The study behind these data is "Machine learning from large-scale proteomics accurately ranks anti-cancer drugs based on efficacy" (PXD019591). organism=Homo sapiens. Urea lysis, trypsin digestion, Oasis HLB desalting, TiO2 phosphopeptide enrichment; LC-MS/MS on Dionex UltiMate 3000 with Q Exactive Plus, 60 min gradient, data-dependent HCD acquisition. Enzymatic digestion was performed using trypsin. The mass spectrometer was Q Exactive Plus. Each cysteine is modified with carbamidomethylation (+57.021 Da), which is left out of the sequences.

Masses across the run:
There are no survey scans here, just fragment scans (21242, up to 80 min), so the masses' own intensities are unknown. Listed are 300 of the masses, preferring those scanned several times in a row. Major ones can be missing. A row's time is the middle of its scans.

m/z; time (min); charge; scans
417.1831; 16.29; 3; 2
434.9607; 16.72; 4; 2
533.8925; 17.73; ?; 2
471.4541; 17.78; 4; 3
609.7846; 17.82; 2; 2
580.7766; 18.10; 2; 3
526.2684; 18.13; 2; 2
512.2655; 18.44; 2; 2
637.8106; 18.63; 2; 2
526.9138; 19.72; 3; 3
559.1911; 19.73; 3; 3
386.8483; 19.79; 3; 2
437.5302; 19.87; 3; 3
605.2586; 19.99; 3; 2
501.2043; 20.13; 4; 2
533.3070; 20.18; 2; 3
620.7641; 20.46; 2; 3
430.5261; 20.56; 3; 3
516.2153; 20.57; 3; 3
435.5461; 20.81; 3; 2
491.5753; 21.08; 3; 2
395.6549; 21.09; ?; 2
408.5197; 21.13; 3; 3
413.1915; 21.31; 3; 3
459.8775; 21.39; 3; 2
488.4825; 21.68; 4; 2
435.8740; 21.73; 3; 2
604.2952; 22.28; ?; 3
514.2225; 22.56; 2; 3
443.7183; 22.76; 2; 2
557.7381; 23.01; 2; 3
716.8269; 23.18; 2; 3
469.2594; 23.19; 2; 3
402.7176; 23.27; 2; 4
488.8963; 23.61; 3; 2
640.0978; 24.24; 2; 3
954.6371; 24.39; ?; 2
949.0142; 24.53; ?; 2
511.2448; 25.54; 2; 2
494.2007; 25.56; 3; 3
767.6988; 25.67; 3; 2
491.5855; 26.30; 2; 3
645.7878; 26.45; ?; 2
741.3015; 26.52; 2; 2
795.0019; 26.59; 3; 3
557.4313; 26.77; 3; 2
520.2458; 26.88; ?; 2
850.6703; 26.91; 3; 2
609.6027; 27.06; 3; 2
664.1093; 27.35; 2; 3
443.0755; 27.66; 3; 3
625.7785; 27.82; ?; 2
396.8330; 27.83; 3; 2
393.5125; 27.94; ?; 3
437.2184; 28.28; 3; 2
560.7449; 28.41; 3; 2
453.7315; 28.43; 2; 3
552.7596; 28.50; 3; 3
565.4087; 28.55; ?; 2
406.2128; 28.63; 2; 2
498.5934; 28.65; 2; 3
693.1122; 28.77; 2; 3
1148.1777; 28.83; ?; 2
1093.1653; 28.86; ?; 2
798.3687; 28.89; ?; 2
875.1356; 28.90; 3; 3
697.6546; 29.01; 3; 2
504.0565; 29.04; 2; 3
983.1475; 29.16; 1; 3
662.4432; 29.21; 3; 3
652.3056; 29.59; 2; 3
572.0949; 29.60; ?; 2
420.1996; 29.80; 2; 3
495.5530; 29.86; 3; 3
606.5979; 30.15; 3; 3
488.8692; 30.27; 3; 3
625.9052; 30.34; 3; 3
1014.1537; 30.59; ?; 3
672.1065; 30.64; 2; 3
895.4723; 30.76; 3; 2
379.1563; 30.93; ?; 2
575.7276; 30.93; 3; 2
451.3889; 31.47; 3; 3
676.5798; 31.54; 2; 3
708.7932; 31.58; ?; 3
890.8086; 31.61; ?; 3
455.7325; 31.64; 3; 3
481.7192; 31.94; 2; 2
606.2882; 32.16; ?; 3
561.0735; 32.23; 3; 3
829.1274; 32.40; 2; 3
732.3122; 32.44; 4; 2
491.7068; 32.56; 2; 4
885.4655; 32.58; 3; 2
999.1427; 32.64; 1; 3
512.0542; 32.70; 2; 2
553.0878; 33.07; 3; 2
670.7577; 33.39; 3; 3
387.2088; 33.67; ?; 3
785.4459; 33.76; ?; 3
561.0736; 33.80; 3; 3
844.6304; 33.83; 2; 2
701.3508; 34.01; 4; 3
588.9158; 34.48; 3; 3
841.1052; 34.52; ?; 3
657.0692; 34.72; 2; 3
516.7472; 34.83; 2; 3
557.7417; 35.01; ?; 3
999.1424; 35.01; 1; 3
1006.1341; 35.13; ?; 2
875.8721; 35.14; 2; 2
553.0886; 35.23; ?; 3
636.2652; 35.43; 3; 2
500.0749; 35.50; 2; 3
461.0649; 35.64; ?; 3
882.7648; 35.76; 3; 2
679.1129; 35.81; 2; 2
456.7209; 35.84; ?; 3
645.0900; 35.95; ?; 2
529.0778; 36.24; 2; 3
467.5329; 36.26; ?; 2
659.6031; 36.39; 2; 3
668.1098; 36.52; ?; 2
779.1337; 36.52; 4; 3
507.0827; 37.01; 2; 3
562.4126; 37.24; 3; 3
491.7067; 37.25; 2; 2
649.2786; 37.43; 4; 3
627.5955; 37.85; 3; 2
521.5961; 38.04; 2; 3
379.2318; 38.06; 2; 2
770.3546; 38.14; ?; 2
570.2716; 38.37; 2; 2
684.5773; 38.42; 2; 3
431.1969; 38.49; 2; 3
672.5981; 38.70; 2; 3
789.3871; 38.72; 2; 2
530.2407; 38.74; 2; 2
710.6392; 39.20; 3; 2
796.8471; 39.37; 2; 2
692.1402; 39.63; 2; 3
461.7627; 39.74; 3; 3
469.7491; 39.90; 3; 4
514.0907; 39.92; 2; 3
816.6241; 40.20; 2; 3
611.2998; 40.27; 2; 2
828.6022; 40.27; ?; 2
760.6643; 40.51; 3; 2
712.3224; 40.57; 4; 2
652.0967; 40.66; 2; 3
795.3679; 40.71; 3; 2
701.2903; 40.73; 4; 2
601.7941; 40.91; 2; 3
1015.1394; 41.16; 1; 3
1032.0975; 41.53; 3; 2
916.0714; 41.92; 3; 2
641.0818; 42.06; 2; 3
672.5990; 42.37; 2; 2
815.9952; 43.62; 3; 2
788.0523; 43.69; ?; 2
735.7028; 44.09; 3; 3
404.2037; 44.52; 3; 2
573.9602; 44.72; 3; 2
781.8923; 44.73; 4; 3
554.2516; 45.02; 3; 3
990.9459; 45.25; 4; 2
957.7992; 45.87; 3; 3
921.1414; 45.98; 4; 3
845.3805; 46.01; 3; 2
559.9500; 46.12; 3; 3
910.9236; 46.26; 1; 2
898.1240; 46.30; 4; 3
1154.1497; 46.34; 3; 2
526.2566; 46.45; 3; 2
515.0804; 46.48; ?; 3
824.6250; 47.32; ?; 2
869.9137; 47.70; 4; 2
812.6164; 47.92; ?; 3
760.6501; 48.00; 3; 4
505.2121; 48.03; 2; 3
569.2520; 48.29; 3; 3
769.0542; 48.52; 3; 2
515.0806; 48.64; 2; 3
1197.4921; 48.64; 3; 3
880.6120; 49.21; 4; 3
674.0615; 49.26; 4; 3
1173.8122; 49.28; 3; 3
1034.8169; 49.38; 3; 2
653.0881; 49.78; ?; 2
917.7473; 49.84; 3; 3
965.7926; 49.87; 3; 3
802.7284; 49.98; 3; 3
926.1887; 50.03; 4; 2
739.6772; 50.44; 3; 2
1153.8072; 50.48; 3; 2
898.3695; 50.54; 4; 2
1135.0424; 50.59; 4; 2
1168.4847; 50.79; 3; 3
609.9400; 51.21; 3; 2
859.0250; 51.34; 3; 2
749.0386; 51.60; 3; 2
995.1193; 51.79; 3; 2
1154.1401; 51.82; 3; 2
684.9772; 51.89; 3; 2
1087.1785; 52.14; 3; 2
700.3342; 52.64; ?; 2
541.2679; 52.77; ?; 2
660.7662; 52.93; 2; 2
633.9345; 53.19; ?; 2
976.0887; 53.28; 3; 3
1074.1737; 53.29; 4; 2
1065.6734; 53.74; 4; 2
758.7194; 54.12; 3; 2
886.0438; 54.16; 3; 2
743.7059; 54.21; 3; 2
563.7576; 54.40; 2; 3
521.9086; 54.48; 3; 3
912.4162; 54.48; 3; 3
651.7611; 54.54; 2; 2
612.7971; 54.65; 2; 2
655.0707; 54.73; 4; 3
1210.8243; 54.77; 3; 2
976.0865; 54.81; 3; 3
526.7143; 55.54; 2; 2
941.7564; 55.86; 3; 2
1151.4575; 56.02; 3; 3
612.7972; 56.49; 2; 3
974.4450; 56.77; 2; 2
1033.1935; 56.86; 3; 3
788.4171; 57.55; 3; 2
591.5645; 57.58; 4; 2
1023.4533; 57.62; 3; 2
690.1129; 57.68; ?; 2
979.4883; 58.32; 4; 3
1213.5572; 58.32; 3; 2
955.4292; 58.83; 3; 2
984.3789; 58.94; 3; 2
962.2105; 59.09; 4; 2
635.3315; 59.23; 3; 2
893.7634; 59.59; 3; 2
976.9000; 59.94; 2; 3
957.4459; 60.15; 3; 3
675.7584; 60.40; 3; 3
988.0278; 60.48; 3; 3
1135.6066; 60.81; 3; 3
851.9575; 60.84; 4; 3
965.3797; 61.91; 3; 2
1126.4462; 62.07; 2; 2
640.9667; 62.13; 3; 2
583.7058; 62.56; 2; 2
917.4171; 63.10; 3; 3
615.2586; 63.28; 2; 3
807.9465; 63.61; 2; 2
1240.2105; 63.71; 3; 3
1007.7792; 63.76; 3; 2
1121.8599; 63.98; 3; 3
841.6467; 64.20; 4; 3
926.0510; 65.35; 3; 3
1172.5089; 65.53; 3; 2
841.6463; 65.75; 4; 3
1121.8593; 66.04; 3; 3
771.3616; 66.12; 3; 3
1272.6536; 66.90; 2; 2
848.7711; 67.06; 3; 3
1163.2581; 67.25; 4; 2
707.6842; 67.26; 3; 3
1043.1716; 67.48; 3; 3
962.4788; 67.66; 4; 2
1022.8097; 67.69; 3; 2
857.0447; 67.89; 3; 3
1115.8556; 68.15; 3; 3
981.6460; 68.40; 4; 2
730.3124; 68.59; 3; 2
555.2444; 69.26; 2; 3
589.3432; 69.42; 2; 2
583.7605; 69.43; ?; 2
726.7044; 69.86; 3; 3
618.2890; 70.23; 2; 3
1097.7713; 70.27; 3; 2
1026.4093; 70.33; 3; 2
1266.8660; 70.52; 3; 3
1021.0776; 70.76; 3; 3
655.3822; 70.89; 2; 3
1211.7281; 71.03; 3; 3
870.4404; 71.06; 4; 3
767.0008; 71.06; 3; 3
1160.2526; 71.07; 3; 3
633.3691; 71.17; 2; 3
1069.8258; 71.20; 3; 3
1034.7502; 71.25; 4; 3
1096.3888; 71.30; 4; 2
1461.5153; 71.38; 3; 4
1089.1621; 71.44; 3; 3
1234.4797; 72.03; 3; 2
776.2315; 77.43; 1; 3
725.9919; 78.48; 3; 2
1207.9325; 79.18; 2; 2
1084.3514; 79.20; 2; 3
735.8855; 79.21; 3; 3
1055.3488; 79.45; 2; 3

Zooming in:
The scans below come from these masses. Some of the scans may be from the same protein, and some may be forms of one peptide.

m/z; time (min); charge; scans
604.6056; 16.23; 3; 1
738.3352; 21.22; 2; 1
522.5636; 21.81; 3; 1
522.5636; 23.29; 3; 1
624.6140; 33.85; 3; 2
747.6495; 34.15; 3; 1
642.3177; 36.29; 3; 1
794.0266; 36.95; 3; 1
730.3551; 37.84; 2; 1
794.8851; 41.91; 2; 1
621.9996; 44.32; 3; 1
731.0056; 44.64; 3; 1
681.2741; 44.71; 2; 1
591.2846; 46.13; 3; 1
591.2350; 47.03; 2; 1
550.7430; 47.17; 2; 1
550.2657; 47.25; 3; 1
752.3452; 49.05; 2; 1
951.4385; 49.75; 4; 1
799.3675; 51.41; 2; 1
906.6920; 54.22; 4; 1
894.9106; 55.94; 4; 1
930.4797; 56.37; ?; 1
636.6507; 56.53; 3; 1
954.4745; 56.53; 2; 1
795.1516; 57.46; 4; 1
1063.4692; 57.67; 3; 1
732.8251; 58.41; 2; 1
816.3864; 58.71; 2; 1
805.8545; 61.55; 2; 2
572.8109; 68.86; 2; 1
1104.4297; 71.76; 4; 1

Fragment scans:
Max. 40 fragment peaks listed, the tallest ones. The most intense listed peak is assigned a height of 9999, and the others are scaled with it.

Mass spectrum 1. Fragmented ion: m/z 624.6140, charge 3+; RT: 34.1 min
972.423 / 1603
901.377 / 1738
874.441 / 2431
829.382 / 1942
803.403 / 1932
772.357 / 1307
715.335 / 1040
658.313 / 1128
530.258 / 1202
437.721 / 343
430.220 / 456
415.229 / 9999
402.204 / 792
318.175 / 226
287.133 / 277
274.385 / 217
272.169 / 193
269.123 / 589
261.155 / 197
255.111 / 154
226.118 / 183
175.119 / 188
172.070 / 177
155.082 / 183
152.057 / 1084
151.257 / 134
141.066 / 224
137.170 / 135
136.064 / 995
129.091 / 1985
Likeliest peptide: KSYLS[+79.9663]GGAGAAGGGGADPGNK
Certainty: 55%
Other possibilities: KS[+79.9663]YLSGGAGAAGGGGADPGNK (confidence 45%)
These differ only in where the modification sits.
Fragment ions (top candidate): {"155.082": "int. PG", "172.070": "int. GN", "261.155": "y2+", "269.123": "int. PGN", "318.175": "y3+", "402.204": "b9-H3PO4++", "415.229": "y4+", "437.721": "b10-H3PO4++", "530.258": "y5+", "658.313": "y7+", "715.335": "y8+", "772.357": "y9+", "803.403": "b9-H3PO4+", "829.382": "y10+", "874.441": "b10-H3PO4+", "901.377": "b9+", "972.423": "b10+"}

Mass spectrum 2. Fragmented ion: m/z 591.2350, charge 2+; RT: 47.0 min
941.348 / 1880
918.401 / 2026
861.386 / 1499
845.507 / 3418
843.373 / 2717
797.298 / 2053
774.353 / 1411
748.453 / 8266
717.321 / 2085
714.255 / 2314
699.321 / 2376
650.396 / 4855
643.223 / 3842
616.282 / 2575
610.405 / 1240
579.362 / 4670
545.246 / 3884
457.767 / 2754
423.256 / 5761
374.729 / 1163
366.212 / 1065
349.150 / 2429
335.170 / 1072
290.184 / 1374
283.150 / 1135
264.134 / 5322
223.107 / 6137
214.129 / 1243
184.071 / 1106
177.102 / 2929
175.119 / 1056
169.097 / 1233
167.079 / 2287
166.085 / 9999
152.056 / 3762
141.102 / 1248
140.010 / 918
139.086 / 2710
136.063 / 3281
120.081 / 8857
Likeliest peptide: RGS[+79.9663]FDATGSGF
Certainty: 99%
Fragment ions: {"120.081": "imm F", "166.085": "y1+", "214.129": "b2+", "223.107": "y2+", "283.150": "b3-H3PO4+", "349.150": "y4-H2O+", "545.246": "b5-H3PO4+", "616.282": "b6-H3PO4+", "643.223": "b5+", "714.255": "b6+", "717.321": "b7-H3PO4+", "774.353": "b8-H3PO4+", "797.298": "b7-H2O+", "861.386": "b9-H3PO4+", "918.401": "b10-H3PO4+", "941.348": "b9-H2O+"}

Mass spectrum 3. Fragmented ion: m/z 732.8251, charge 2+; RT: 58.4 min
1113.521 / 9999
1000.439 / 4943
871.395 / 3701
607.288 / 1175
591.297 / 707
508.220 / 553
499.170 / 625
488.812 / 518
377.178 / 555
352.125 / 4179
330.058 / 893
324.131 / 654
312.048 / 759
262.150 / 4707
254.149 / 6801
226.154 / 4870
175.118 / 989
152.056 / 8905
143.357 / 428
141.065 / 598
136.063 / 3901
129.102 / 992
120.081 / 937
Likeliest peptide: S[+79.9663]AIIETYVMDSR
Certainty: 99%
Fragment ions: {"141.065": "b2-H3PO4+", "175.118": "y1+", "254.149": "b3-H3PO4+", "262.150": "y2+", "324.131": "a3+", "352.125": "b3+", "377.178": "y3+", "508.220": "y4+", "607.288": "y5+", "871.395": "y7+", "1000.439": "y8+", "1113.521": "y9+"}

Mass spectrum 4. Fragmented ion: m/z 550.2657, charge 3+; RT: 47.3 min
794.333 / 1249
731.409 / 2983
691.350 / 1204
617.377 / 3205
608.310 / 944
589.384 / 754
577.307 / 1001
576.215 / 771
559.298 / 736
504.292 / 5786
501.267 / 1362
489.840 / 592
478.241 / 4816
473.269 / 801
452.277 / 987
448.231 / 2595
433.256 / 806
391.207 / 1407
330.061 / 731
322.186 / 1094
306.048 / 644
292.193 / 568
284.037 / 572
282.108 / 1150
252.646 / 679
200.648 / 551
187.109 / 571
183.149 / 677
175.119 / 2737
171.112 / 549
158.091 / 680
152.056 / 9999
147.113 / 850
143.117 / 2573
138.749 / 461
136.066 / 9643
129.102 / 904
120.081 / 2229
Likeliest peptide: RIYALNENVSS[+79.9663]FR
Certainty: 90%
Other possibilities: RIYALNENVS[+79.9663]SFR (confidence 10%)
These differ only in where the modification sits.
Fragment ions (top candidate): {"120.081": "imm F", "158.091": "y1-NH3+", "175.119": "y1+", "187.109": "int. VS", "252.646": "b4++", "322.186": "y2+", "391.207": "y3-H3PO4+", "433.256": "b3+", "478.241": "y4-H3PO4+", "504.292": "b4+", "576.215": "y4+", "577.307": "y5-H3PO4+", "589.384": "a5+", "617.377": "b5+", "691.350": "y6-H3PO4+", "731.409": "b6+"}

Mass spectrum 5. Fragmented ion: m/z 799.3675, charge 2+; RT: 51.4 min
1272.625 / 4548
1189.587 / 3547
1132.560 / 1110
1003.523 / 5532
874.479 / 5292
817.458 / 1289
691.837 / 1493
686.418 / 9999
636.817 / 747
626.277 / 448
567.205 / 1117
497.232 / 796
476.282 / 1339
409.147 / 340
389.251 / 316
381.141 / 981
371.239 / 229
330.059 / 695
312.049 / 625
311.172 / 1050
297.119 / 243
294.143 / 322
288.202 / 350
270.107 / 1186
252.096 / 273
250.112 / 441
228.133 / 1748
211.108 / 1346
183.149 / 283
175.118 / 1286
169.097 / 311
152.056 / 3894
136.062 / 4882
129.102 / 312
Likeliest peptide: VQT[+79.9663]GEEGMPLSTIR
Certainty: 99%
Fragment ions: {"175.118": "y1+", "211.108": "b2-NH3+", "228.133": "b2+", "288.202": "y2+", "311.172": "b3-H3PO4+", "371.239": "y3-H2O+", "389.251": "y3+", "409.147": "b3+", "476.282": "y4+", "497.232": "b5-H3PO4+", "626.277": "b6-H3PO4+", "636.817": "y12-H3PO4++", "686.418": "y6+", "817.458": "y7+", "874.479": "y8+", "1003.523": "y9+", "1132.560": "y10+", "1189.587": "y11+", "1272.625": "y12-H3PO4+"}

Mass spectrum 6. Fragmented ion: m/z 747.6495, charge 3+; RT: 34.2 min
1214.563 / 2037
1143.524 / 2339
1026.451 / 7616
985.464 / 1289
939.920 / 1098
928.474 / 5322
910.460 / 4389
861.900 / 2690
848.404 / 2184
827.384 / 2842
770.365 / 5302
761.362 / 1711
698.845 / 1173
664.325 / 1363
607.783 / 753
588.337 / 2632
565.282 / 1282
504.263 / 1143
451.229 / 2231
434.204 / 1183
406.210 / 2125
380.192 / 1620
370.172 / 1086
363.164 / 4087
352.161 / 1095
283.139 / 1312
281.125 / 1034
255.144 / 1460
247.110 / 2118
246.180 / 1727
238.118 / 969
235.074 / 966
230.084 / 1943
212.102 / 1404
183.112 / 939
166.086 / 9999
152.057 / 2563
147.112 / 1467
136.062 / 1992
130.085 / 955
Likeliest peptide: VM[+15.9949]SSS[+79.9663]NPDLAGTHSAADEEVK
Certainty: 45%
Other possibilities: VM[+15.9949]S[+79.9663]SSNPDLAGTHSAADEEVK (confidence 30%); VM[+15.9949]SS[+79.9663]SNPDLAGTHSAADEEVK (confidence 20%)
These differ only in where the modification sits.
Fragment ions (top candidate): {"130.085": "y1-NH3+", "147.112": "y1+", "183.112": "b2-CH4SO+", "246.180": "y2+", "247.110": "b2+", "504.263": "y4+", "607.783": "y12++", "664.325": "y13++", "761.362": "y7+", "770.365": "y15++", "827.384": "y16++", "848.404": "y8+", "861.900": "y17-H3PO4++", "985.464": "y9+", "1143.524": "y11+", "1214.563": "y12+"}

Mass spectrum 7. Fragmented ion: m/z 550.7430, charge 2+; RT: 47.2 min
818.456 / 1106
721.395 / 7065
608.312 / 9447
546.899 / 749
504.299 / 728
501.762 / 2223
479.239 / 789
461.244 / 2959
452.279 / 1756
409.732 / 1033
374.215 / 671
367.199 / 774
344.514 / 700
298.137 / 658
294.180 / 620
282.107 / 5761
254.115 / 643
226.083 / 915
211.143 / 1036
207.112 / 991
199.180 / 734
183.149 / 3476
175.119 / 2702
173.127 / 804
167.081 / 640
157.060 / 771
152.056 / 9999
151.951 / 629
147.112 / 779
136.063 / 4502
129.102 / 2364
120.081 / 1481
Likeliest peptide: S[+79.9663]DPLFSAQR
Certainty: 99%
Fragment ions: {"120.081": "imm F", "175.119": "y1+", "183.149": "int. PL-CO", "211.143": "int. PL", "282.107": "b3-H3PO4+", "374.215": "y3+", "409.732": "y7++", "461.244": "y4+", "501.762": "parent-H3PO4++", "608.312": "y5+", "721.395": "y6+", "818.456": "y7+"}

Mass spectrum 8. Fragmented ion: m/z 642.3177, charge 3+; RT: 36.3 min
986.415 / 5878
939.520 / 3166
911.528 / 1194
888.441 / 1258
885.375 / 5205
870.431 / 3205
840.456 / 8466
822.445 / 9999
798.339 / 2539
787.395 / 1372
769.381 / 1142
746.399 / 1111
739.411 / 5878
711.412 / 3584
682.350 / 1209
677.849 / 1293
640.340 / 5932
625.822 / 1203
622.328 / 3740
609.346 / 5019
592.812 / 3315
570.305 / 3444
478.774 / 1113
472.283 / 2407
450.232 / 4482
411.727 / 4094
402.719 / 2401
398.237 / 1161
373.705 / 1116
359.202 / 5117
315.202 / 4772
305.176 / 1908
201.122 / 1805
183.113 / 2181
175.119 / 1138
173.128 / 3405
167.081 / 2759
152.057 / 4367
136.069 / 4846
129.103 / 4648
Likeliest peptide: ESRPGLVTVTSSQST[+79.9663]PAK
Certainty: 65%
Other possibilities: ESRPGLVTVTSSQS[+79.9663]TPAK (confidence 20%)
These differ only in where the modification sits.
Fragment ions (top candidate): {"129.103": "y1-H2O+", "201.122": "y2-NH3+", "315.202": "y3+", "398.237": "y4-H3PO4+", "411.727": "b8-H2O++", "622.328": "b6-H2O+", "640.340": "b6+", "711.412": "a7+", "739.411": "b7+", "787.395": "y8-H3PO4+", "798.339": "y7+", "822.445": "b8-H2O+", "840.456": "b8+", "885.375": "y8+", "888.441": "y9-H3PO4+", "911.528": "a9+", "939.520": "b9+", "986.415": "y9+"}

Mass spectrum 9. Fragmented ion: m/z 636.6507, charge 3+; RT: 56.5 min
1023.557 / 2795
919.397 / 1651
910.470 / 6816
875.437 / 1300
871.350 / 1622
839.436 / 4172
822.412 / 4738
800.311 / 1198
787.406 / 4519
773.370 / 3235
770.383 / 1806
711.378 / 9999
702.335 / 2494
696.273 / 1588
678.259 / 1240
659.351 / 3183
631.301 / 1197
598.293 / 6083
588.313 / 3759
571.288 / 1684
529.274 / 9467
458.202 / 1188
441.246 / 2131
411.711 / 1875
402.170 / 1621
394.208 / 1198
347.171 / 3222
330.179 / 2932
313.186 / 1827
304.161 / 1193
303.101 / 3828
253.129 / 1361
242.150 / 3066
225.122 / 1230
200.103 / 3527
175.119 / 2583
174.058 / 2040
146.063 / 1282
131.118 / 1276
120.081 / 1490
Likeliest peptide: IQAQFAQLAQLS[+79.9663]PQER
Certainty: 99%
Fragment ions: {"120.081": "imm F", "175.119": "y1+", "200.103": "int. QA", "225.122": "b2-NH3+", "242.150": "b2+", "304.161": "y2+", "313.186": "b3+", "347.171": "int. AQF", "441.246": "b4+", "529.274": "y4+", "571.288": "b5-NH3+", "588.313": "b5+", "598.293": "y5-H3PO4+", "659.351": "b6+", "678.259": "y5-H2O+", "696.273": "y5+", "711.378": "y6-H3PO4+", "770.383": "b7-NH3+", "787.406": "b7+", "839.436": "y7-H3PO4+", "910.470": "y8-H3PO4+", "919.397": "y7-H2O+", "1023.557": "y9-H3PO4+"}

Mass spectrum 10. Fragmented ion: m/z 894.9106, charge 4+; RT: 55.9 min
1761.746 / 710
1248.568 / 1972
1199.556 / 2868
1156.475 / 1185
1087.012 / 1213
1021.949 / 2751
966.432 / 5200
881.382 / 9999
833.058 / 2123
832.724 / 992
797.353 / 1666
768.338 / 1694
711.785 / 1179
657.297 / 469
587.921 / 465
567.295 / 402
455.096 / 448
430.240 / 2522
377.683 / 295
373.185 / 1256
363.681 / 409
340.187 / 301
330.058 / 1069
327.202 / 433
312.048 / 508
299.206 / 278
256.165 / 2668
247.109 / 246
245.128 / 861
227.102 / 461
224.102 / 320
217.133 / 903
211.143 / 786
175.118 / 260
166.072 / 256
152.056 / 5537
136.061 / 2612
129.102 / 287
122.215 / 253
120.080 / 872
Likeliest peptide: AAIAPFQSAGS[+79.9663]PPELQGLPELHEECEGNHPSAR
Certainty: 70%
Other possibilities: AAIAPFQS[+79.9663]AGSPPELQGLPELHEECEGNHPSAR (confidence 20%)
These differ only in where the modification sits.
Fragment ions (top candidate): {"120.080": "imm F", "175.118": "y1+", "211.143": "int. LP", "217.133": "int. PF-CO", "227.102": "int. PE", "245.128": "int. PF", "256.165": "b3+", "299.206": "a4+", "327.202": "b4+", "340.187": "int. PEL", "373.185": "int. PFQ", "430.240": "y4+", "567.295": "y5+", "587.921": "y15+++", "711.785": "y12++", "768.338": "y13++", "832.724": "y22+++", "833.058": "y22+++ isotope", "881.382": "y15++", "966.432": "y17++", "1021.949": "y18-NH3++", "1087.012": "y19++", "1156.475": "y10+", "1248.568": "y22++", "1761.746": "y15+"}

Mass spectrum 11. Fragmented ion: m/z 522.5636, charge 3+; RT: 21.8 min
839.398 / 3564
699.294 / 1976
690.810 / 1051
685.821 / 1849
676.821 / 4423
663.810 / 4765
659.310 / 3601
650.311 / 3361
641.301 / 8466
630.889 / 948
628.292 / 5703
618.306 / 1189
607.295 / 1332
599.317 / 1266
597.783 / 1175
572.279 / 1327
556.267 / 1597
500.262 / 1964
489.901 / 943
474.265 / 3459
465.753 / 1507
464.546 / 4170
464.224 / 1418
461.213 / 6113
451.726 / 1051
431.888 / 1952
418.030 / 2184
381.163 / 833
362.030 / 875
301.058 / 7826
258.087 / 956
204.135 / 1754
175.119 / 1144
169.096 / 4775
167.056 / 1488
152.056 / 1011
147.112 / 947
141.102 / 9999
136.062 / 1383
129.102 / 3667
Likeliest peptide: PAS[+79.9663]GPSSRPTSPCGK
Certainty: 55%
Other possibilities: PASGPSSRPTS[+79.9663]PCGK (confidence 15%); PASGPS[+79.9663]SRPTSPCGK (confidence 10%); PASGPSS[+79.9663]RPTSPCGK (confidence 5%)
These differ only in where the modification sits.
Fragment ions (top candidate): {"129.102": "y1-H2O+", "141.102": "a2+", "147.112": "y1+", "169.096": "b2+", "204.135": "y2+", "451.726": "y8++", "461.213": "y4+", "489.901": "parent-H3PO4+++", "650.311": "y13-H3PO4++", "685.821": "y14-H3PO4++", "699.294": "y13++"}

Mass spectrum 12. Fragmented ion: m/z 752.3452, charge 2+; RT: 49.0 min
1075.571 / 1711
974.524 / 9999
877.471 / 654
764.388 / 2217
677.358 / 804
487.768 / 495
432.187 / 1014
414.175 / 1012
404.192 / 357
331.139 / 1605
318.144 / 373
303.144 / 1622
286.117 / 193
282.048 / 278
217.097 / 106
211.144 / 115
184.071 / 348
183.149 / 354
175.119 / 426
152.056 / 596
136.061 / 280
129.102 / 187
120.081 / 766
Likeliest peptide: NS[+79.9663]FTPLSSSNTIR
Certainty: 99%
Fragment ions: {"120.081": "imm F", "175.119": "y1+", "183.149": "int. PL-CO", "184.071": "b2-H3PO4+", "211.144": "int. PL", "282.048": "b2+", "331.139": "b3-H3PO4+", "432.187": "b4-H3PO4+", "487.768": "y9++", "677.358": "y6+", "764.388": "y7+", "877.471": "y8+", "974.524": "y9+", "1075.571": "y10+"}

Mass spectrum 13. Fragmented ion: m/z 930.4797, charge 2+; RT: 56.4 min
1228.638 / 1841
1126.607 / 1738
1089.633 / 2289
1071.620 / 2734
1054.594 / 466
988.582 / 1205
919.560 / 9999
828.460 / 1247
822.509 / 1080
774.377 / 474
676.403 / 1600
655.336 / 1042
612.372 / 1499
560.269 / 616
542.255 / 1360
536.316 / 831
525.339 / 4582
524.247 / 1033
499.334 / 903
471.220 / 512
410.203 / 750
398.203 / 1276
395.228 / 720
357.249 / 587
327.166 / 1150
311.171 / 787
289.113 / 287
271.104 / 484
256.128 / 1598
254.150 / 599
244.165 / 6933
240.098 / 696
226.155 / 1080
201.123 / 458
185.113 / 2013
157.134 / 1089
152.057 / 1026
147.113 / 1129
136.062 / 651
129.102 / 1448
Likeliest peptide: ALSSGGSITS[+79.9663]PPLSPALPK
Certainty: 98%
Fragment ions: {"129.102": "y1-H2O+", "147.113": "y1+", "157.134": "a2+", "201.123": "int. LS", "226.155": "y2-H2O+", "244.165": "y2+", "254.150": "b3-H2O+", "256.128": "int. SPA", "289.113": "int. SSGG", "357.249": "y3+", "395.228": "int. PPLS", "398.203": "b5-H2O+", "525.339": "y5+", "542.255": "b7-H2O+", "560.269": "b7+", "612.372": "y6+", "655.336": "b8-H2O+", "822.509": "y8+", "919.560": "y9+", "988.582": "y10-H3PO4+", "1089.633": "y11-H3PO4+"}

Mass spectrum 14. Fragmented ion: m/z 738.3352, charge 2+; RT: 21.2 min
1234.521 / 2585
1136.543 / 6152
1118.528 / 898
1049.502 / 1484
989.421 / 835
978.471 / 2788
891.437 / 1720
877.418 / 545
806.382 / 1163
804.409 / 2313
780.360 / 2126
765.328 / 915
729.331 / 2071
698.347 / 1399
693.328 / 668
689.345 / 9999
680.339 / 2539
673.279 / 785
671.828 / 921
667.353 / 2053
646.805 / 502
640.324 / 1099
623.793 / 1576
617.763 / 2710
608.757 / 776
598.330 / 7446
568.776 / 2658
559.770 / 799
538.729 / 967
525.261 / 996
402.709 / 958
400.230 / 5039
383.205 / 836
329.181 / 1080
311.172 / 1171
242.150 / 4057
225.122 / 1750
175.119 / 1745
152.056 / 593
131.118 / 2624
Likeliest peptide: LQSASSHS[+79.9663]PTPQR
Certainty: 99%
Fragment ions: {"175.119": "y1+", "225.122": "b2-NH3+", "242.150": "b2+", "311.172": "b3-H2O+", "329.181": "b3+", "383.205": "y3-NH3+", "400.230": "y3+", "402.709": "y7-H3PO4++", "525.261": "y10-H3PO4++", "538.729": "b10++", "568.776": "y11-H3PO4++", "598.330": "y5+", "608.757": "y11-H2O++", "617.763": "y11++", "667.353": "y6-H3PO4+", "673.279": "y12-NH3++", "689.345": "parent-H3PO4++", "693.328": "b7-H2O+", "729.331": "parent-H2O++", "765.328": "y6+", "780.360": "b8-H3PO4+", "804.409": "y7-H3PO4+", "877.418": "b9-H3PO4+", "891.437": "y8-H3PO4+", "978.471": "b10-H3PO4+", "989.421": "y8+", "1049.502": "y10-H3PO4+", "1136.543": "y11-H3PO4+", "1234.521": "y11+"}

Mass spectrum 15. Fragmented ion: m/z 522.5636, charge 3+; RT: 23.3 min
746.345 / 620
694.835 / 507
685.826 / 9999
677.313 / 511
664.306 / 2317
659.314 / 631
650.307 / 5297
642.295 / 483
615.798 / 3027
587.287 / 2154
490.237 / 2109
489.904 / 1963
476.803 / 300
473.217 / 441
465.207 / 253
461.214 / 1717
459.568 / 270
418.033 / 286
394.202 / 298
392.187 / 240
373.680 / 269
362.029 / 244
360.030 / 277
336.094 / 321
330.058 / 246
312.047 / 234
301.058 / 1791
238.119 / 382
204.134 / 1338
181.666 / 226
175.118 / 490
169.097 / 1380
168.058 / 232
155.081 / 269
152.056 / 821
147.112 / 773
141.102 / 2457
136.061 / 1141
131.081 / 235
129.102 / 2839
Likeliest peptide: PAS[+79.9663]GPSSRPTSPCGK
Certainty: 99%
Fragment ions: {"129.102": "y1-H2O+", "141.102": "a2+", "147.112": "y1+", "155.081": "int. GP", "169.097": "b2+", "204.134": "y2+", "238.119": "b3-H3PO4+", "336.094": "b3+", "373.680": "y7++", "392.187": "b5-H3PO4+", "461.214": "y4+", "489.904": "parent-H3PO4+++", "490.237": "parent-H3PO4+++ isotope", "587.287": "y11++", "615.798": "y12++", "650.307": "y13-H3PO4++", "685.826": "y14-H3PO4++", "746.345": "y7+"}

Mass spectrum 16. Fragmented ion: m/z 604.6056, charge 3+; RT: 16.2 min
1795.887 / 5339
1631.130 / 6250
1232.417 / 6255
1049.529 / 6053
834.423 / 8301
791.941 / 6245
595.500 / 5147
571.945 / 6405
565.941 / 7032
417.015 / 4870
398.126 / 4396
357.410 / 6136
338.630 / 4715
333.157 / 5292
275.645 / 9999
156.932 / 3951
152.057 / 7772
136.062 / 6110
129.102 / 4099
Likeliest peptide: GRASS[+79.9663]HSSQTQGGGSVTK
Certainty: 25%
Other possibilities: GRAS[+79.9663]SHSSQTQGGGSVTK (confidence 25%); GRASSHS[+79.9663]SQTQGGGSVTK (confidence 5%)
These differ only in where the modification sits.
Fragment ions (top candidate): {"129.102": "y1-H2O+", "333.157": "b7-H3PO4++", "338.630": "b6++", "571.945": "parent-H3PO4+++", "834.423": "y9+", "1049.529": "y11+"}

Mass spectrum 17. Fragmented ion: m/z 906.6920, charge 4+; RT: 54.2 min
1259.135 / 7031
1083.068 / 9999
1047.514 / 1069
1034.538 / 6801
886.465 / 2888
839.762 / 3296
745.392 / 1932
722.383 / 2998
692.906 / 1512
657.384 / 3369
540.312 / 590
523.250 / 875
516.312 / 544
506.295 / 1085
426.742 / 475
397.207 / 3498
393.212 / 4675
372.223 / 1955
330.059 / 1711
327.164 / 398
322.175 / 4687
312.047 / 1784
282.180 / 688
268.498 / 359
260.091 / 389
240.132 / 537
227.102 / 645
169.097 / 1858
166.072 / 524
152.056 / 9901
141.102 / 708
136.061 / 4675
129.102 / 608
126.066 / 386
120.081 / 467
Likeliest peptide: [-17.0265]-QLPALDGSLMGPES[+79.9663]PPAQEEEAPVSPHKKPAPQK
Certainty: 85%
Other possibilities: [-17.0265]-QLPALDGS[+79.9663]LMGPESPPAQEEEAPVSPHKKPAPQK (confidence 5%)
These differ only in where the modification sits.
Fragment ions (top candidate): {"129.102": "y1-H2O+", "141.102": "int. PA-CO", "169.097": "int. PA", "227.102": "int. PE", "282.180": "int. LPA", "322.175": "b3+", "372.223": "y3+", "393.212": "b4+", "397.207": "int. PALD", "506.295": "b5+", "523.250": "int. PPAQE", "540.312": "y5+", "657.384": "y12++", "692.906": "y13++", "722.383": "y20+++", "886.465": "y16++", "1034.538": "y19++", "1083.068": "y20++", "1259.135": "y24-H3PO4++"}

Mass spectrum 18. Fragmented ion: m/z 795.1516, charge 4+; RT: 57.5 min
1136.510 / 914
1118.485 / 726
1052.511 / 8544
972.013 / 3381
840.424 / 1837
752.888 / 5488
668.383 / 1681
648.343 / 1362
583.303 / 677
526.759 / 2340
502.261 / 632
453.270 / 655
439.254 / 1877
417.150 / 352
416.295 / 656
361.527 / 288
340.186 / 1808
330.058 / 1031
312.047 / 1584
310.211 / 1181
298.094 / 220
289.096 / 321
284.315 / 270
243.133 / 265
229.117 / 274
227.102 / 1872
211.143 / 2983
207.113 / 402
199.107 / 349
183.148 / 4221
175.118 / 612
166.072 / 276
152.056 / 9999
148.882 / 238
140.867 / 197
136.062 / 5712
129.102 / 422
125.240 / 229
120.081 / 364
Likeliest peptide: no peptide assigned

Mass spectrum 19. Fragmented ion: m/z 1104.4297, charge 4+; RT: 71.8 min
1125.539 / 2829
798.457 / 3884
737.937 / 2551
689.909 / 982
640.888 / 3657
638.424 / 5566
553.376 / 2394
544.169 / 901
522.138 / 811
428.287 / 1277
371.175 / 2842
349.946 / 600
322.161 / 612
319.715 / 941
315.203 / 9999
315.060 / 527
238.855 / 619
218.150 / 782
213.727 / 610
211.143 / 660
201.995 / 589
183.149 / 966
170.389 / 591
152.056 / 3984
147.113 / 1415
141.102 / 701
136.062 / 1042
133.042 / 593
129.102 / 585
Likeliest peptide: none found

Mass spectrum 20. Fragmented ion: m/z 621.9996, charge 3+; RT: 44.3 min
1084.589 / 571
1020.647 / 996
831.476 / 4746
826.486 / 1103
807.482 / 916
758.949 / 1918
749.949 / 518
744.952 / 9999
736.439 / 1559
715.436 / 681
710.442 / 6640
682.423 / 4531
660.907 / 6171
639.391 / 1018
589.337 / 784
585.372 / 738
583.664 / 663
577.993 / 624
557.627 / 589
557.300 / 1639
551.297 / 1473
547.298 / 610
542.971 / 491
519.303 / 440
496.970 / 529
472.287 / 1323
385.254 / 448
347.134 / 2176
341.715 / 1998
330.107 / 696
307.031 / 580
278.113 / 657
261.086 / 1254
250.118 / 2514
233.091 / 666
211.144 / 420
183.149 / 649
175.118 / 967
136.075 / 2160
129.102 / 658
Likeliest peptide: NYS[+79.9663]VGSRPLKPLSPLR
Certainty: 99%
Fragment ions: {"136.075": "imm Y", "175.118": "y1+", "183.149": "int. PL-CO", "211.144": "int. PL", "250.118": "a2+", "261.086": "b2-NH3+", "278.113": "b2+", "341.715": "y6++", "347.134": "b3-H3PO4+", "385.254": "y3+", "472.287": "y4+", "585.372": "y5+", "589.337": "parent-H3PO4+++", "660.907": "y12++", "682.423": "y6+", "710.442": "y13++", "744.952": "y14-H3PO4++", "826.486": "y15-H3PO4++", "1020.647": "y9+", "1084.589": "b10-H3PO4+"}

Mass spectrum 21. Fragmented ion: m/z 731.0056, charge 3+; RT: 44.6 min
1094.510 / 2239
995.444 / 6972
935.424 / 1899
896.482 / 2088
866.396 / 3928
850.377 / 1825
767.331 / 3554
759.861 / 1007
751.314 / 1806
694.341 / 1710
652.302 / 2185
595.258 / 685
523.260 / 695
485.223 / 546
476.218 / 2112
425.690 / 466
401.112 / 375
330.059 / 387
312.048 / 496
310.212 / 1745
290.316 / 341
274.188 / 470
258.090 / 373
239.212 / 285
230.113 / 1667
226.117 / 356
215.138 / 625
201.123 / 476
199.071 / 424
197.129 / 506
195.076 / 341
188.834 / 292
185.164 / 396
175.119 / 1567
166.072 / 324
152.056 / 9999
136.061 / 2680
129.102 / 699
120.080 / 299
Likeliest peptide: RAS[+79.9663]TVSSVTQVEVDENAYR
Certainty: 70%
Other possibilities: RAST[+79.9663]VSSVTQVEVDENAYR (confidence 25%)
These differ only in where the modification sits.
Fragment ions (top candidate): {"175.119": "y1+", "201.123": "int. TV", "230.113": "int. TQ", "425.690": "b8-H2O++", "476.218": "b9-H2O++", "485.223": "b9++", "523.260": "y4+", "595.258": "b5+", "652.302": "y5+", "751.314": "b7-H2O+", "767.331": "y6+", "850.377": "b8-H2O+", "866.396": "y7+", "995.444": "y8+", "1094.510": "y9+"}

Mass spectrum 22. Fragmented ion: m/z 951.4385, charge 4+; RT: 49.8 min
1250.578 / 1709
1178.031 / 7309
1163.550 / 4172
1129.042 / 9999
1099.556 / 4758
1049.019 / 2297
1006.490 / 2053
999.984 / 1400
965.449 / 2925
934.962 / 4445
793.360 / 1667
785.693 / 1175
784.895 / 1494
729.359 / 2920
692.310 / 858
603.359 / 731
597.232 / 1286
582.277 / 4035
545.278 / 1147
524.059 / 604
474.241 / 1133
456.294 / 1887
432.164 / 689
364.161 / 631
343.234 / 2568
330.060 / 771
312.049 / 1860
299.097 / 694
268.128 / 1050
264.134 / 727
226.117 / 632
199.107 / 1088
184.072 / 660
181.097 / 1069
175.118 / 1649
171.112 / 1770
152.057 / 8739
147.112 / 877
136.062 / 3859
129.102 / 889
Likeliest peptide: [-17.0265]-QHS[+79.9663]NPGHAGPFPVVSVHNTTINPTSPTTATM[+15.9949]ANANR
Certainty: 70%
Other possibilities: [-17.0265]-QHSNPGHAGPFPVVS[+79.9663]VHNTTINPTSPTTATM[+15.9949]ANANR (confidence 10%)
These differ only in where the modification sits.
Fragment ions (top candidate): {"171.112": "int. PT-CO", "175.118": "y1+", "181.097": "int. PT-H2O", "199.107": "int. PT", "226.117": "int. AGP", "432.164": "b4-H3PO4+", "474.241": "y4+", "545.278": "y5+", "582.277": "y11++", "597.232": "b11++", "692.310": "y6+", "729.359": "y7-CH4SO+", "785.693": "b22+++", "793.360": "y7+", "965.449": "y9+", "1129.042": "b22-H3PO4++", "1163.550": "y11+", "1178.031": "b22++", "1250.578": "y12+"}

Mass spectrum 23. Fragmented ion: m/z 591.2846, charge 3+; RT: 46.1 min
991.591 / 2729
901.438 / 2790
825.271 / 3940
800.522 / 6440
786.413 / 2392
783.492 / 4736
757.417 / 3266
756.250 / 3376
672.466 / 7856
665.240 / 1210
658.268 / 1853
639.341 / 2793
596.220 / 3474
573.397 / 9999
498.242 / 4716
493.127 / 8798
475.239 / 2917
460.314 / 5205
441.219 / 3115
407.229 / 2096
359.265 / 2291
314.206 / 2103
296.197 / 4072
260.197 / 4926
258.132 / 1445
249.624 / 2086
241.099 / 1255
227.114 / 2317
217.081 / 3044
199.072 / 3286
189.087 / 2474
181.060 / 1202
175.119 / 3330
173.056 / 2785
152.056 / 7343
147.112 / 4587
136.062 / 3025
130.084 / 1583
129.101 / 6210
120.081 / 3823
Likeliest peptide: SRS[+79.9663]QGCSEQVLTVLK
Certainty: 90%
Other possibilities: S[+79.9663]RSQGCSEQVLTVLK (confidence 5%)
These differ only in where the modification sits.
Fragment ions (top candidate): {"129.101": "y1-H2O+", "130.084": "y1-NH3+", "147.112": "y1+", "189.087": "int. SE-CO", "199.072": "int. SE-H2O", "217.081": "int. SE", "227.114": "b2-NH3+", "249.624": "b5-H3PO4++", "260.197": "y2+", "296.197": "int. VLT-H2O", "314.206": "int. VLT", "359.265": "y3+", "441.219": "b4-H3PO4+", "460.314": "y4+", "498.242": "b5-H3PO4+", "573.397": "y5+", "596.220": "b5+", "658.268": "b6-H3PO4+", "672.466": "y6+", "756.250": "b6+", "783.492": "y7-NH3+", "800.522": "y7+", "825.271": "b7-H2O+"}

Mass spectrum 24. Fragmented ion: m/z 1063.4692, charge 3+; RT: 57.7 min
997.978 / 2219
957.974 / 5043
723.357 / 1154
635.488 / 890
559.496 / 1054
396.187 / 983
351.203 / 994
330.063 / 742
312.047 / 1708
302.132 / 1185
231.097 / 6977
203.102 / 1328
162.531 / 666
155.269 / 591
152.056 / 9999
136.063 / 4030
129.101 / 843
Likeliest peptide: TEATQGLDYVPSAGTIS[+79.9663]PTSS[+79.9663]LEEDKGFK
Certainty: 10%
Other possibilities: TEATQGLDYVPSAGTIS[+79.9663]PTS[+79.9663]SLEEDKGFK (confidence 10%); TEATQGLDYVPS[+79.9663]AGTIS[+79.9663]PTSSLEEDKGFK (confidence 5%)
These differ only in where the modification sits.
Fragment ions (top candidate): {"129.101": "y1-H2O+", "203.102": "a2+", "231.097": "b2+", "302.132": "b3+", "351.203": "y3+", "723.357": "y6+"}

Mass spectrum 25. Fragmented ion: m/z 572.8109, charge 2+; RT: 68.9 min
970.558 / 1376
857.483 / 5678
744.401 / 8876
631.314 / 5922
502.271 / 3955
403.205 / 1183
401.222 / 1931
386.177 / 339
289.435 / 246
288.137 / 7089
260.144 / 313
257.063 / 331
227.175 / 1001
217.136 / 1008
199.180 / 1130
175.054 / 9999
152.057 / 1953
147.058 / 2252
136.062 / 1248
Likeliest peptide: [+43.0058]-MILLEVNNR
Certainty: 90%
Fragment ions: {"147.058": "a1+", "175.054": "b1+", "199.180": "int. IL-CO", "227.175": "int. IL", "260.144": "a2+", "288.137": "b2+", "386.177": "y3-NH3+", "401.222": "b3+", "403.205": "y3+", "502.271": "y4+", "631.314": "y5+", "744.401": "y6+", "857.483": "y7+", "970.558": "y8+"}

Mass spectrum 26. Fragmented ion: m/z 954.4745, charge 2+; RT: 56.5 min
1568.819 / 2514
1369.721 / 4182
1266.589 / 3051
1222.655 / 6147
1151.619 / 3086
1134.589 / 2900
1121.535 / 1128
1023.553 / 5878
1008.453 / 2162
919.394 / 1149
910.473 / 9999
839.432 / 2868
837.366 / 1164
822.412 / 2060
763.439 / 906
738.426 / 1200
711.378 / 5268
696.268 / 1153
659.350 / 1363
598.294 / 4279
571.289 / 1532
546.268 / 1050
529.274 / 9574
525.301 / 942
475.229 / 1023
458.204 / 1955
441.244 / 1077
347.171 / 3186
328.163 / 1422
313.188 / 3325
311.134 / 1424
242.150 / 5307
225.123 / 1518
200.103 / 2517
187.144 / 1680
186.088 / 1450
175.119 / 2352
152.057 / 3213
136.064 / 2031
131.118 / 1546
The same neutral mass as scan 9, at another charge and at about the same time. The peaks in common include that scan's b2+, b3+, b4+, b6+, y1+, y4+ and y5+.
Likeliest peptide: IQAQFAQLAQLS[+79.9663]PQER
Certainty: 99%
Fragment ions: {"175.119": "y1+", "200.103": "int. QA", "225.123": "b2-NH3+", "242.150": "b2+", "313.188": "b3+", "328.163": "int. QAQ", "347.171": "int. AQF", "441.244": "b4+", "475.229": "int. QAQF", "529.274": "y4+", "571.289": "b5-NH3+", "598.294": "y5-H3PO4+", "659.350": "b6+", "696.268": "y5+", "711.378": "y6-H3PO4+", "839.432": "y7-H3PO4+", "910.473": "y8-H3PO4+", "919.394": "y7-H2O+", "1008.453": "y8+", "1023.553": "y9-H3PO4+", "1121.535": "y9+", "1151.619": "y10-H3PO4+", "1222.655": "y11-H3PO4+", "1369.721": "y12-H3PO4+", "1568.819": "y14-H3PO4+"}

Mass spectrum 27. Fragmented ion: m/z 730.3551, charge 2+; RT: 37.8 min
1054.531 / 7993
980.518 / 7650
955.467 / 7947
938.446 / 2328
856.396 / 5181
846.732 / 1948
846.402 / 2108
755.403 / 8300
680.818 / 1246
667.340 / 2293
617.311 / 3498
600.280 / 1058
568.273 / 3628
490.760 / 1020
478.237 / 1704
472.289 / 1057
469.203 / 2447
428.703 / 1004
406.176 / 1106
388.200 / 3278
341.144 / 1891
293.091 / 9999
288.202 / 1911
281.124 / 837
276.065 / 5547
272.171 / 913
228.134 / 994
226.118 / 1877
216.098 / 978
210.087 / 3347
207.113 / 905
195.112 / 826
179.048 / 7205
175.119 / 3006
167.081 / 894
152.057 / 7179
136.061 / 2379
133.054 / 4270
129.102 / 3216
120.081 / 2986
Likeliest peptide: KMQPDQQVVINC
Certainty: 99%
Fragment ions: {"179.048": "y1+", "226.118": "int. QP", "228.134": "int. QV", "276.065": "y2-NH3+", "293.091": "y2+", "341.144": "int. QPD", "388.200": "b3+", "406.176": "y3+", "428.703": "b7++", "469.203": "int. QPDQ", "478.237": "b8++", "568.273": "int. PDQQV", "600.280": "b5+", "667.340": "int. PDQQVV", "856.396": "b7+", "938.446": "b8-NH3+", "955.467": "b8+", "1054.531": "b9+"}

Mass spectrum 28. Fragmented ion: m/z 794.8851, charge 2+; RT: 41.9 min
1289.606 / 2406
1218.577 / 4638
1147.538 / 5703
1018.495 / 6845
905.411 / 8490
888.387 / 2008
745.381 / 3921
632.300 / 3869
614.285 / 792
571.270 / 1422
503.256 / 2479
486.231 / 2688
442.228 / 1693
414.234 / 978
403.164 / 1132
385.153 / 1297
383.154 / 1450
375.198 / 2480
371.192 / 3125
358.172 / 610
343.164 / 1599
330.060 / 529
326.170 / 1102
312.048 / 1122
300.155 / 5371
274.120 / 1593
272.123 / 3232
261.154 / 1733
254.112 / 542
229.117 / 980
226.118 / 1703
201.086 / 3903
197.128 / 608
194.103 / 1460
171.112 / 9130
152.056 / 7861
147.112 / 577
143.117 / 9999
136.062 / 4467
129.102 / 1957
Likeliest peptide: AVEAAELCLEQNNK
Certainty: 99%
Fragment ions: {"129.102": "y1-H2O+", "143.117": "a2+", "147.112": "y1+", "171.112": "b2+", "201.086": "int. EA", "229.117": "int. VE", "254.112": "int. EAA-H2O", "261.154": "y2+", "272.123": "int. EAA", "274.120": "int. LC", "300.155": "b3+", "358.172": "y3-NH3+", "371.192": "b4+", "375.198": "y3+", "385.153": "int. ELC-H2O", "403.164": "int. ELC", "414.234": "a5+", "442.228": "b5+", "486.231": "y4-NH3+", "503.256": "y4+", "571.270": "b6+", "614.285": "y5-H2O+", "632.300": "y5+", "745.381": "y6+", "888.387": "y7-NH3+", "905.411": "y7+", "1018.495": "y8+", "1147.538": "y9+", "1218.577": "y10+", "1289.606": "y11+"}

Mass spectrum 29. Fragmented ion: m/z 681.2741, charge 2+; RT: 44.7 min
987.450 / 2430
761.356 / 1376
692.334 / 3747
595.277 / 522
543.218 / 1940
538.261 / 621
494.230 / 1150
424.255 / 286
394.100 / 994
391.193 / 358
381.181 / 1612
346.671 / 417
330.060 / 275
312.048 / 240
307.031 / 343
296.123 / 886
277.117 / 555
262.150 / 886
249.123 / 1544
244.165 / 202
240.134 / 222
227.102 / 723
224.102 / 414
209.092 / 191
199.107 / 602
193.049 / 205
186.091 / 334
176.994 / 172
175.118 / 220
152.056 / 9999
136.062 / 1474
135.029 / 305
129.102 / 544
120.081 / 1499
Likeliest peptide: FEPES[+79.9663]PGFESR
Certainty: 99%
Fragment ions: {"120.081": "imm F", "175.118": "y1+", "199.107": "int. EP-CO", "209.092": "int. EP-H2O", "227.102": "int. EP", "249.123": "a2+", "262.150": "y2+", "277.117": "b2+", "346.671": "y6++", "381.181": "y7-H3PO4++", "391.193": "y3+", "394.100": "int. PES[+79.9663]", "494.230": "y9-H3PO4++", "538.261": "y4+", "543.218": "y9++", "595.277": "y5+", "692.334": "y6+", "761.356": "y7-H3PO4+", "987.450": "y9-H3PO4+"}

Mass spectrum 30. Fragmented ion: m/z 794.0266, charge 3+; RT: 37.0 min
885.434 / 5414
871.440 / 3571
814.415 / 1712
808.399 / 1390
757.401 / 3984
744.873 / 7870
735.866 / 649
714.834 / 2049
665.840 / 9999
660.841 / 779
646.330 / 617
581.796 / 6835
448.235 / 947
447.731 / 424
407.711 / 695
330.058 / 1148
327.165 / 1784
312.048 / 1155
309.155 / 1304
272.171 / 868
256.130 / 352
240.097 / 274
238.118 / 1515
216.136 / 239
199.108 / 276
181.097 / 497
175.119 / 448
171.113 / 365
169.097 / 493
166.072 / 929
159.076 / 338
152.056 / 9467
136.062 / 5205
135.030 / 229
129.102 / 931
Likeliest peptide: DAPTQPGS[+79.9663]PEHQALGPAASGAQGR
Certainty: 90%
Fragment ions: {"159.076": "a2+", "175.119": "y1+", "256.130": "a3+", "309.155": "int. PTQ-H2O", "327.165": "int. PTQ", "407.711": "y9++", "646.330": "y7+", "660.841": "y14++", "808.399": "y17-H3PO4++", "814.415": "y9+", "871.440": "y10+", "885.434": "y19-H3PO4++"}

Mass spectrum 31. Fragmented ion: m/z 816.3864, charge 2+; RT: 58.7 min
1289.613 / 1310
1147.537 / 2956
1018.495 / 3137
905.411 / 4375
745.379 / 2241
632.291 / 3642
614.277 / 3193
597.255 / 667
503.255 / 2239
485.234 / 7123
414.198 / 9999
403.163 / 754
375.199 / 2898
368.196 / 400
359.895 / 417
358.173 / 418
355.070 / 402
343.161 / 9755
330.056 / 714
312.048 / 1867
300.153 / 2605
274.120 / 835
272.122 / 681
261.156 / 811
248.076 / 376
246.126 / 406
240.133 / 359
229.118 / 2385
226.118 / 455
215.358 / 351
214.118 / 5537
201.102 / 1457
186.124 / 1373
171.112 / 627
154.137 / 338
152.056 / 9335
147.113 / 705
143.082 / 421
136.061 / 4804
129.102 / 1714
Against scan 28, this peptide measures about 43.00 Da heavier. The peaks in common include scan 28's y2+, y3+, y4+, y6+, y7+, y8+, y9+ and y11+. Moved by the same mass: scan 28's b2+ to 214.118, b3+ to 343.161, b4+ to 414.198, b5+ to 485.234, b6+ to 614.277.
Likeliest peptide: [+43.0058]-AVEAAELCLEQNNK
Certainty: 90%
Fragment ions: {"129.102": "y1-H2O+", "143.082": "int. AA", "147.113": "y1+", "186.124": "a2+", "214.118": "b2+", "229.118": "int. VE", "246.126": "int. LC-CO", "261.156": "y2+", "272.122": "int. EAA", "274.120": "int. LC", "300.153": "int. VEA", "343.161": "b3+", "358.173": "y3-NH3+", "375.199": "y3+", "403.163": "int. ELC", "414.198": "b4+", "485.234": "b5+", "503.255": "y4+", "614.277": "b6+", "745.379": "y6+", "905.411": "y7+", "1018.495": "y8+", "1147.537": "y9+", "1289.613": "y11+"}

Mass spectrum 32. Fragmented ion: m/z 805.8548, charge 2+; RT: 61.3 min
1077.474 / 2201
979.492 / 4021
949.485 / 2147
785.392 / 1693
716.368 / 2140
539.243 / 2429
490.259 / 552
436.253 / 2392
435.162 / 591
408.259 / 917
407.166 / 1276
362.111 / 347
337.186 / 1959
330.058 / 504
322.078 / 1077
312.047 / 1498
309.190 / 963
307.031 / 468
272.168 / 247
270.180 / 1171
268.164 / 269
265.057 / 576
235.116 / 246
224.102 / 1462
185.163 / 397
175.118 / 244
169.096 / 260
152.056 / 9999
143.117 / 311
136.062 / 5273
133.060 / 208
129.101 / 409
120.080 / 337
Likeliest peptide: S[+79.9663]PGLVPPS[+79.9663]PEFAPR
Certainty: 99%
Fragment ions: {"120.080": "imm F", "169.096": "int. AP", "175.118": "y1+", "224.102": "b3-H3PO4+", "265.057": "b2+", "268.164": "int. PGL", "270.180": "int. GLV", "272.168": "y2+", "322.078": "b3+", "337.186": "b4-H3PO4+", "362.111": "int. PPS[+79.9663]", "407.166": "a4+", "435.162": "b4+", "436.253": "b5-H3PO4+", "539.243": "y9++", "716.368": "y6+", "785.392": "y7-H3PO4+", "979.492": "y9-H3PO4+", "1077.474": "y9+"}

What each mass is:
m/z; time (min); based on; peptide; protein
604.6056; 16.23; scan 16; GRASS[+79.9663]HSSQTQGGGSVTK (only a guess); LMNA, if the peptide is right
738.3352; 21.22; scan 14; LQSASSHS[+79.9663]PTPQR; DNM2
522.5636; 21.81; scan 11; PAS[+79.9663]GPSSRPTSPCGK (site uncertain); NFATC3
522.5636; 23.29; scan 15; PAS[+79.9663]GPSSRPTSPCGK; NFATC3
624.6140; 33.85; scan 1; KSYLS[+79.9663]GGAGAAGGGGADPGNK (site uncertain); YY1
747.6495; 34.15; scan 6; VM[+15.9949]SSS[+79.9663]NPDLAGTHSAADEEVK (site uncertain); DOCK8
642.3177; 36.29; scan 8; ESRPGLVTVTSSQST[+79.9663]PAK (site uncertain); DTL
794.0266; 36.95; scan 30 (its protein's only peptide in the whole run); DAPTQPGS[+79.9663]PEHQALGPAASGAQGR; DDN (rests on one peptide)
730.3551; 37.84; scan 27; KMQPDQQVVINC; VASP
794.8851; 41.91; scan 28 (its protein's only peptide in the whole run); AVEAAELCLEQNNK; Mgu (rests on one peptide)
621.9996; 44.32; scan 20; NYS[+79.9663]VGSRPLKPLSPLR; PFKFB2
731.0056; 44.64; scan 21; RAS[+79.9663]TVSSVTQVEVDENAYR (site uncertain); NET1
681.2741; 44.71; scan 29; FEPES[+79.9663]PGFESR; ZNF768
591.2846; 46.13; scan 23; SRS[+79.9663]QGCSEQVLTVLK (site uncertain); PRKDC
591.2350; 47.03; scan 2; RGS[+79.9663]FDATGSGF; PLEC
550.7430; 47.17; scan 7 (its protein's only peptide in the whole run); S[+79.9663]DPLFSAQR; ASH2L (rests on one peptide)
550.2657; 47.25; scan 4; RIYALNENVSS[+79.9663]FR (site uncertain); UVRAG
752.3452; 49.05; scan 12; NS[+79.9663]FTPLSSSNTIR; PFKFB2
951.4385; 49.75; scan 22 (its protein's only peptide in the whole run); [-17.0265]-QHS[+79.9663]NPGHAGPFPVVSVHNTTINPTSPTTATM[+15.9949]ANANR (uncertain); TRIM33, if the peptide is right (rests on one peptide)
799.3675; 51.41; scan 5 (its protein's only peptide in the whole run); VQT[+79.9663]GEEGMPLSTIR; CDK6 (rests on one peptide)
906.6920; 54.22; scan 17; [-17.0265]-QLPALDGSLMGPES[+79.9663]PPAQEEEAPVSPHKKPAPQK (site uncertain); KRI1
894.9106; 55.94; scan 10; AAIAPFQSAGS[+79.9663]PPELQGLPELHEECEGNHPSAR (site uncertain); NET1
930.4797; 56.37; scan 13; ALSSGGSITS[+79.9663]PPLSPALPK; GIGYF2
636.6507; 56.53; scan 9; IQAQFAQLAQLS[+79.9663]PQER; STAT5A
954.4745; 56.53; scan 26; IQAQFAQLAQLS[+79.9663]PQER; STAT5A
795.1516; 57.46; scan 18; unknown; -
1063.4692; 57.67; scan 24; TEATQGLDYVPSAGTIS[+79.9663]PTSS[+79.9663]LEEDKGFK (only a guess); MAP1A, if the peptide is right
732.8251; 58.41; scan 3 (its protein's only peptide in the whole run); S[+79.9663]AIIETYVMDSR; GRIPAP1 (rests on one peptide)
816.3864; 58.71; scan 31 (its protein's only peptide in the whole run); [+43.0058]-AVEAAELCLEQNNK; Mgu (rests on one peptide)
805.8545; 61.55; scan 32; S[+79.9663]PGLVPPS[+79.9663]PEFAPR; ZNF768
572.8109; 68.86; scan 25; [+43.0058]-MILLEVNNR; ARPC2
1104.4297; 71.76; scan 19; unknown; -

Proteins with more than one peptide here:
- Scans 10 and 21: 2 peptides of Neuroepithelial cell-transforming gene 1 protein (NET1, Q7Z628). These scans cover residues 498-530 and 537-555 of its 596 residues.
- Scans 12 and 20: 2 peptides of 6-phosphofructo-2-kinase/fructose-2,6-bisphosphatase 2 (PFKFB2, O60825). These scans cover residues 465-477 and 481-496 of its 505 residues.
- Scans 29 and 32: 2 peptides of Zinc finger protein 768 (ZNF768, Q9H5H4). These scans cover residues 79-103 of its 540 residues.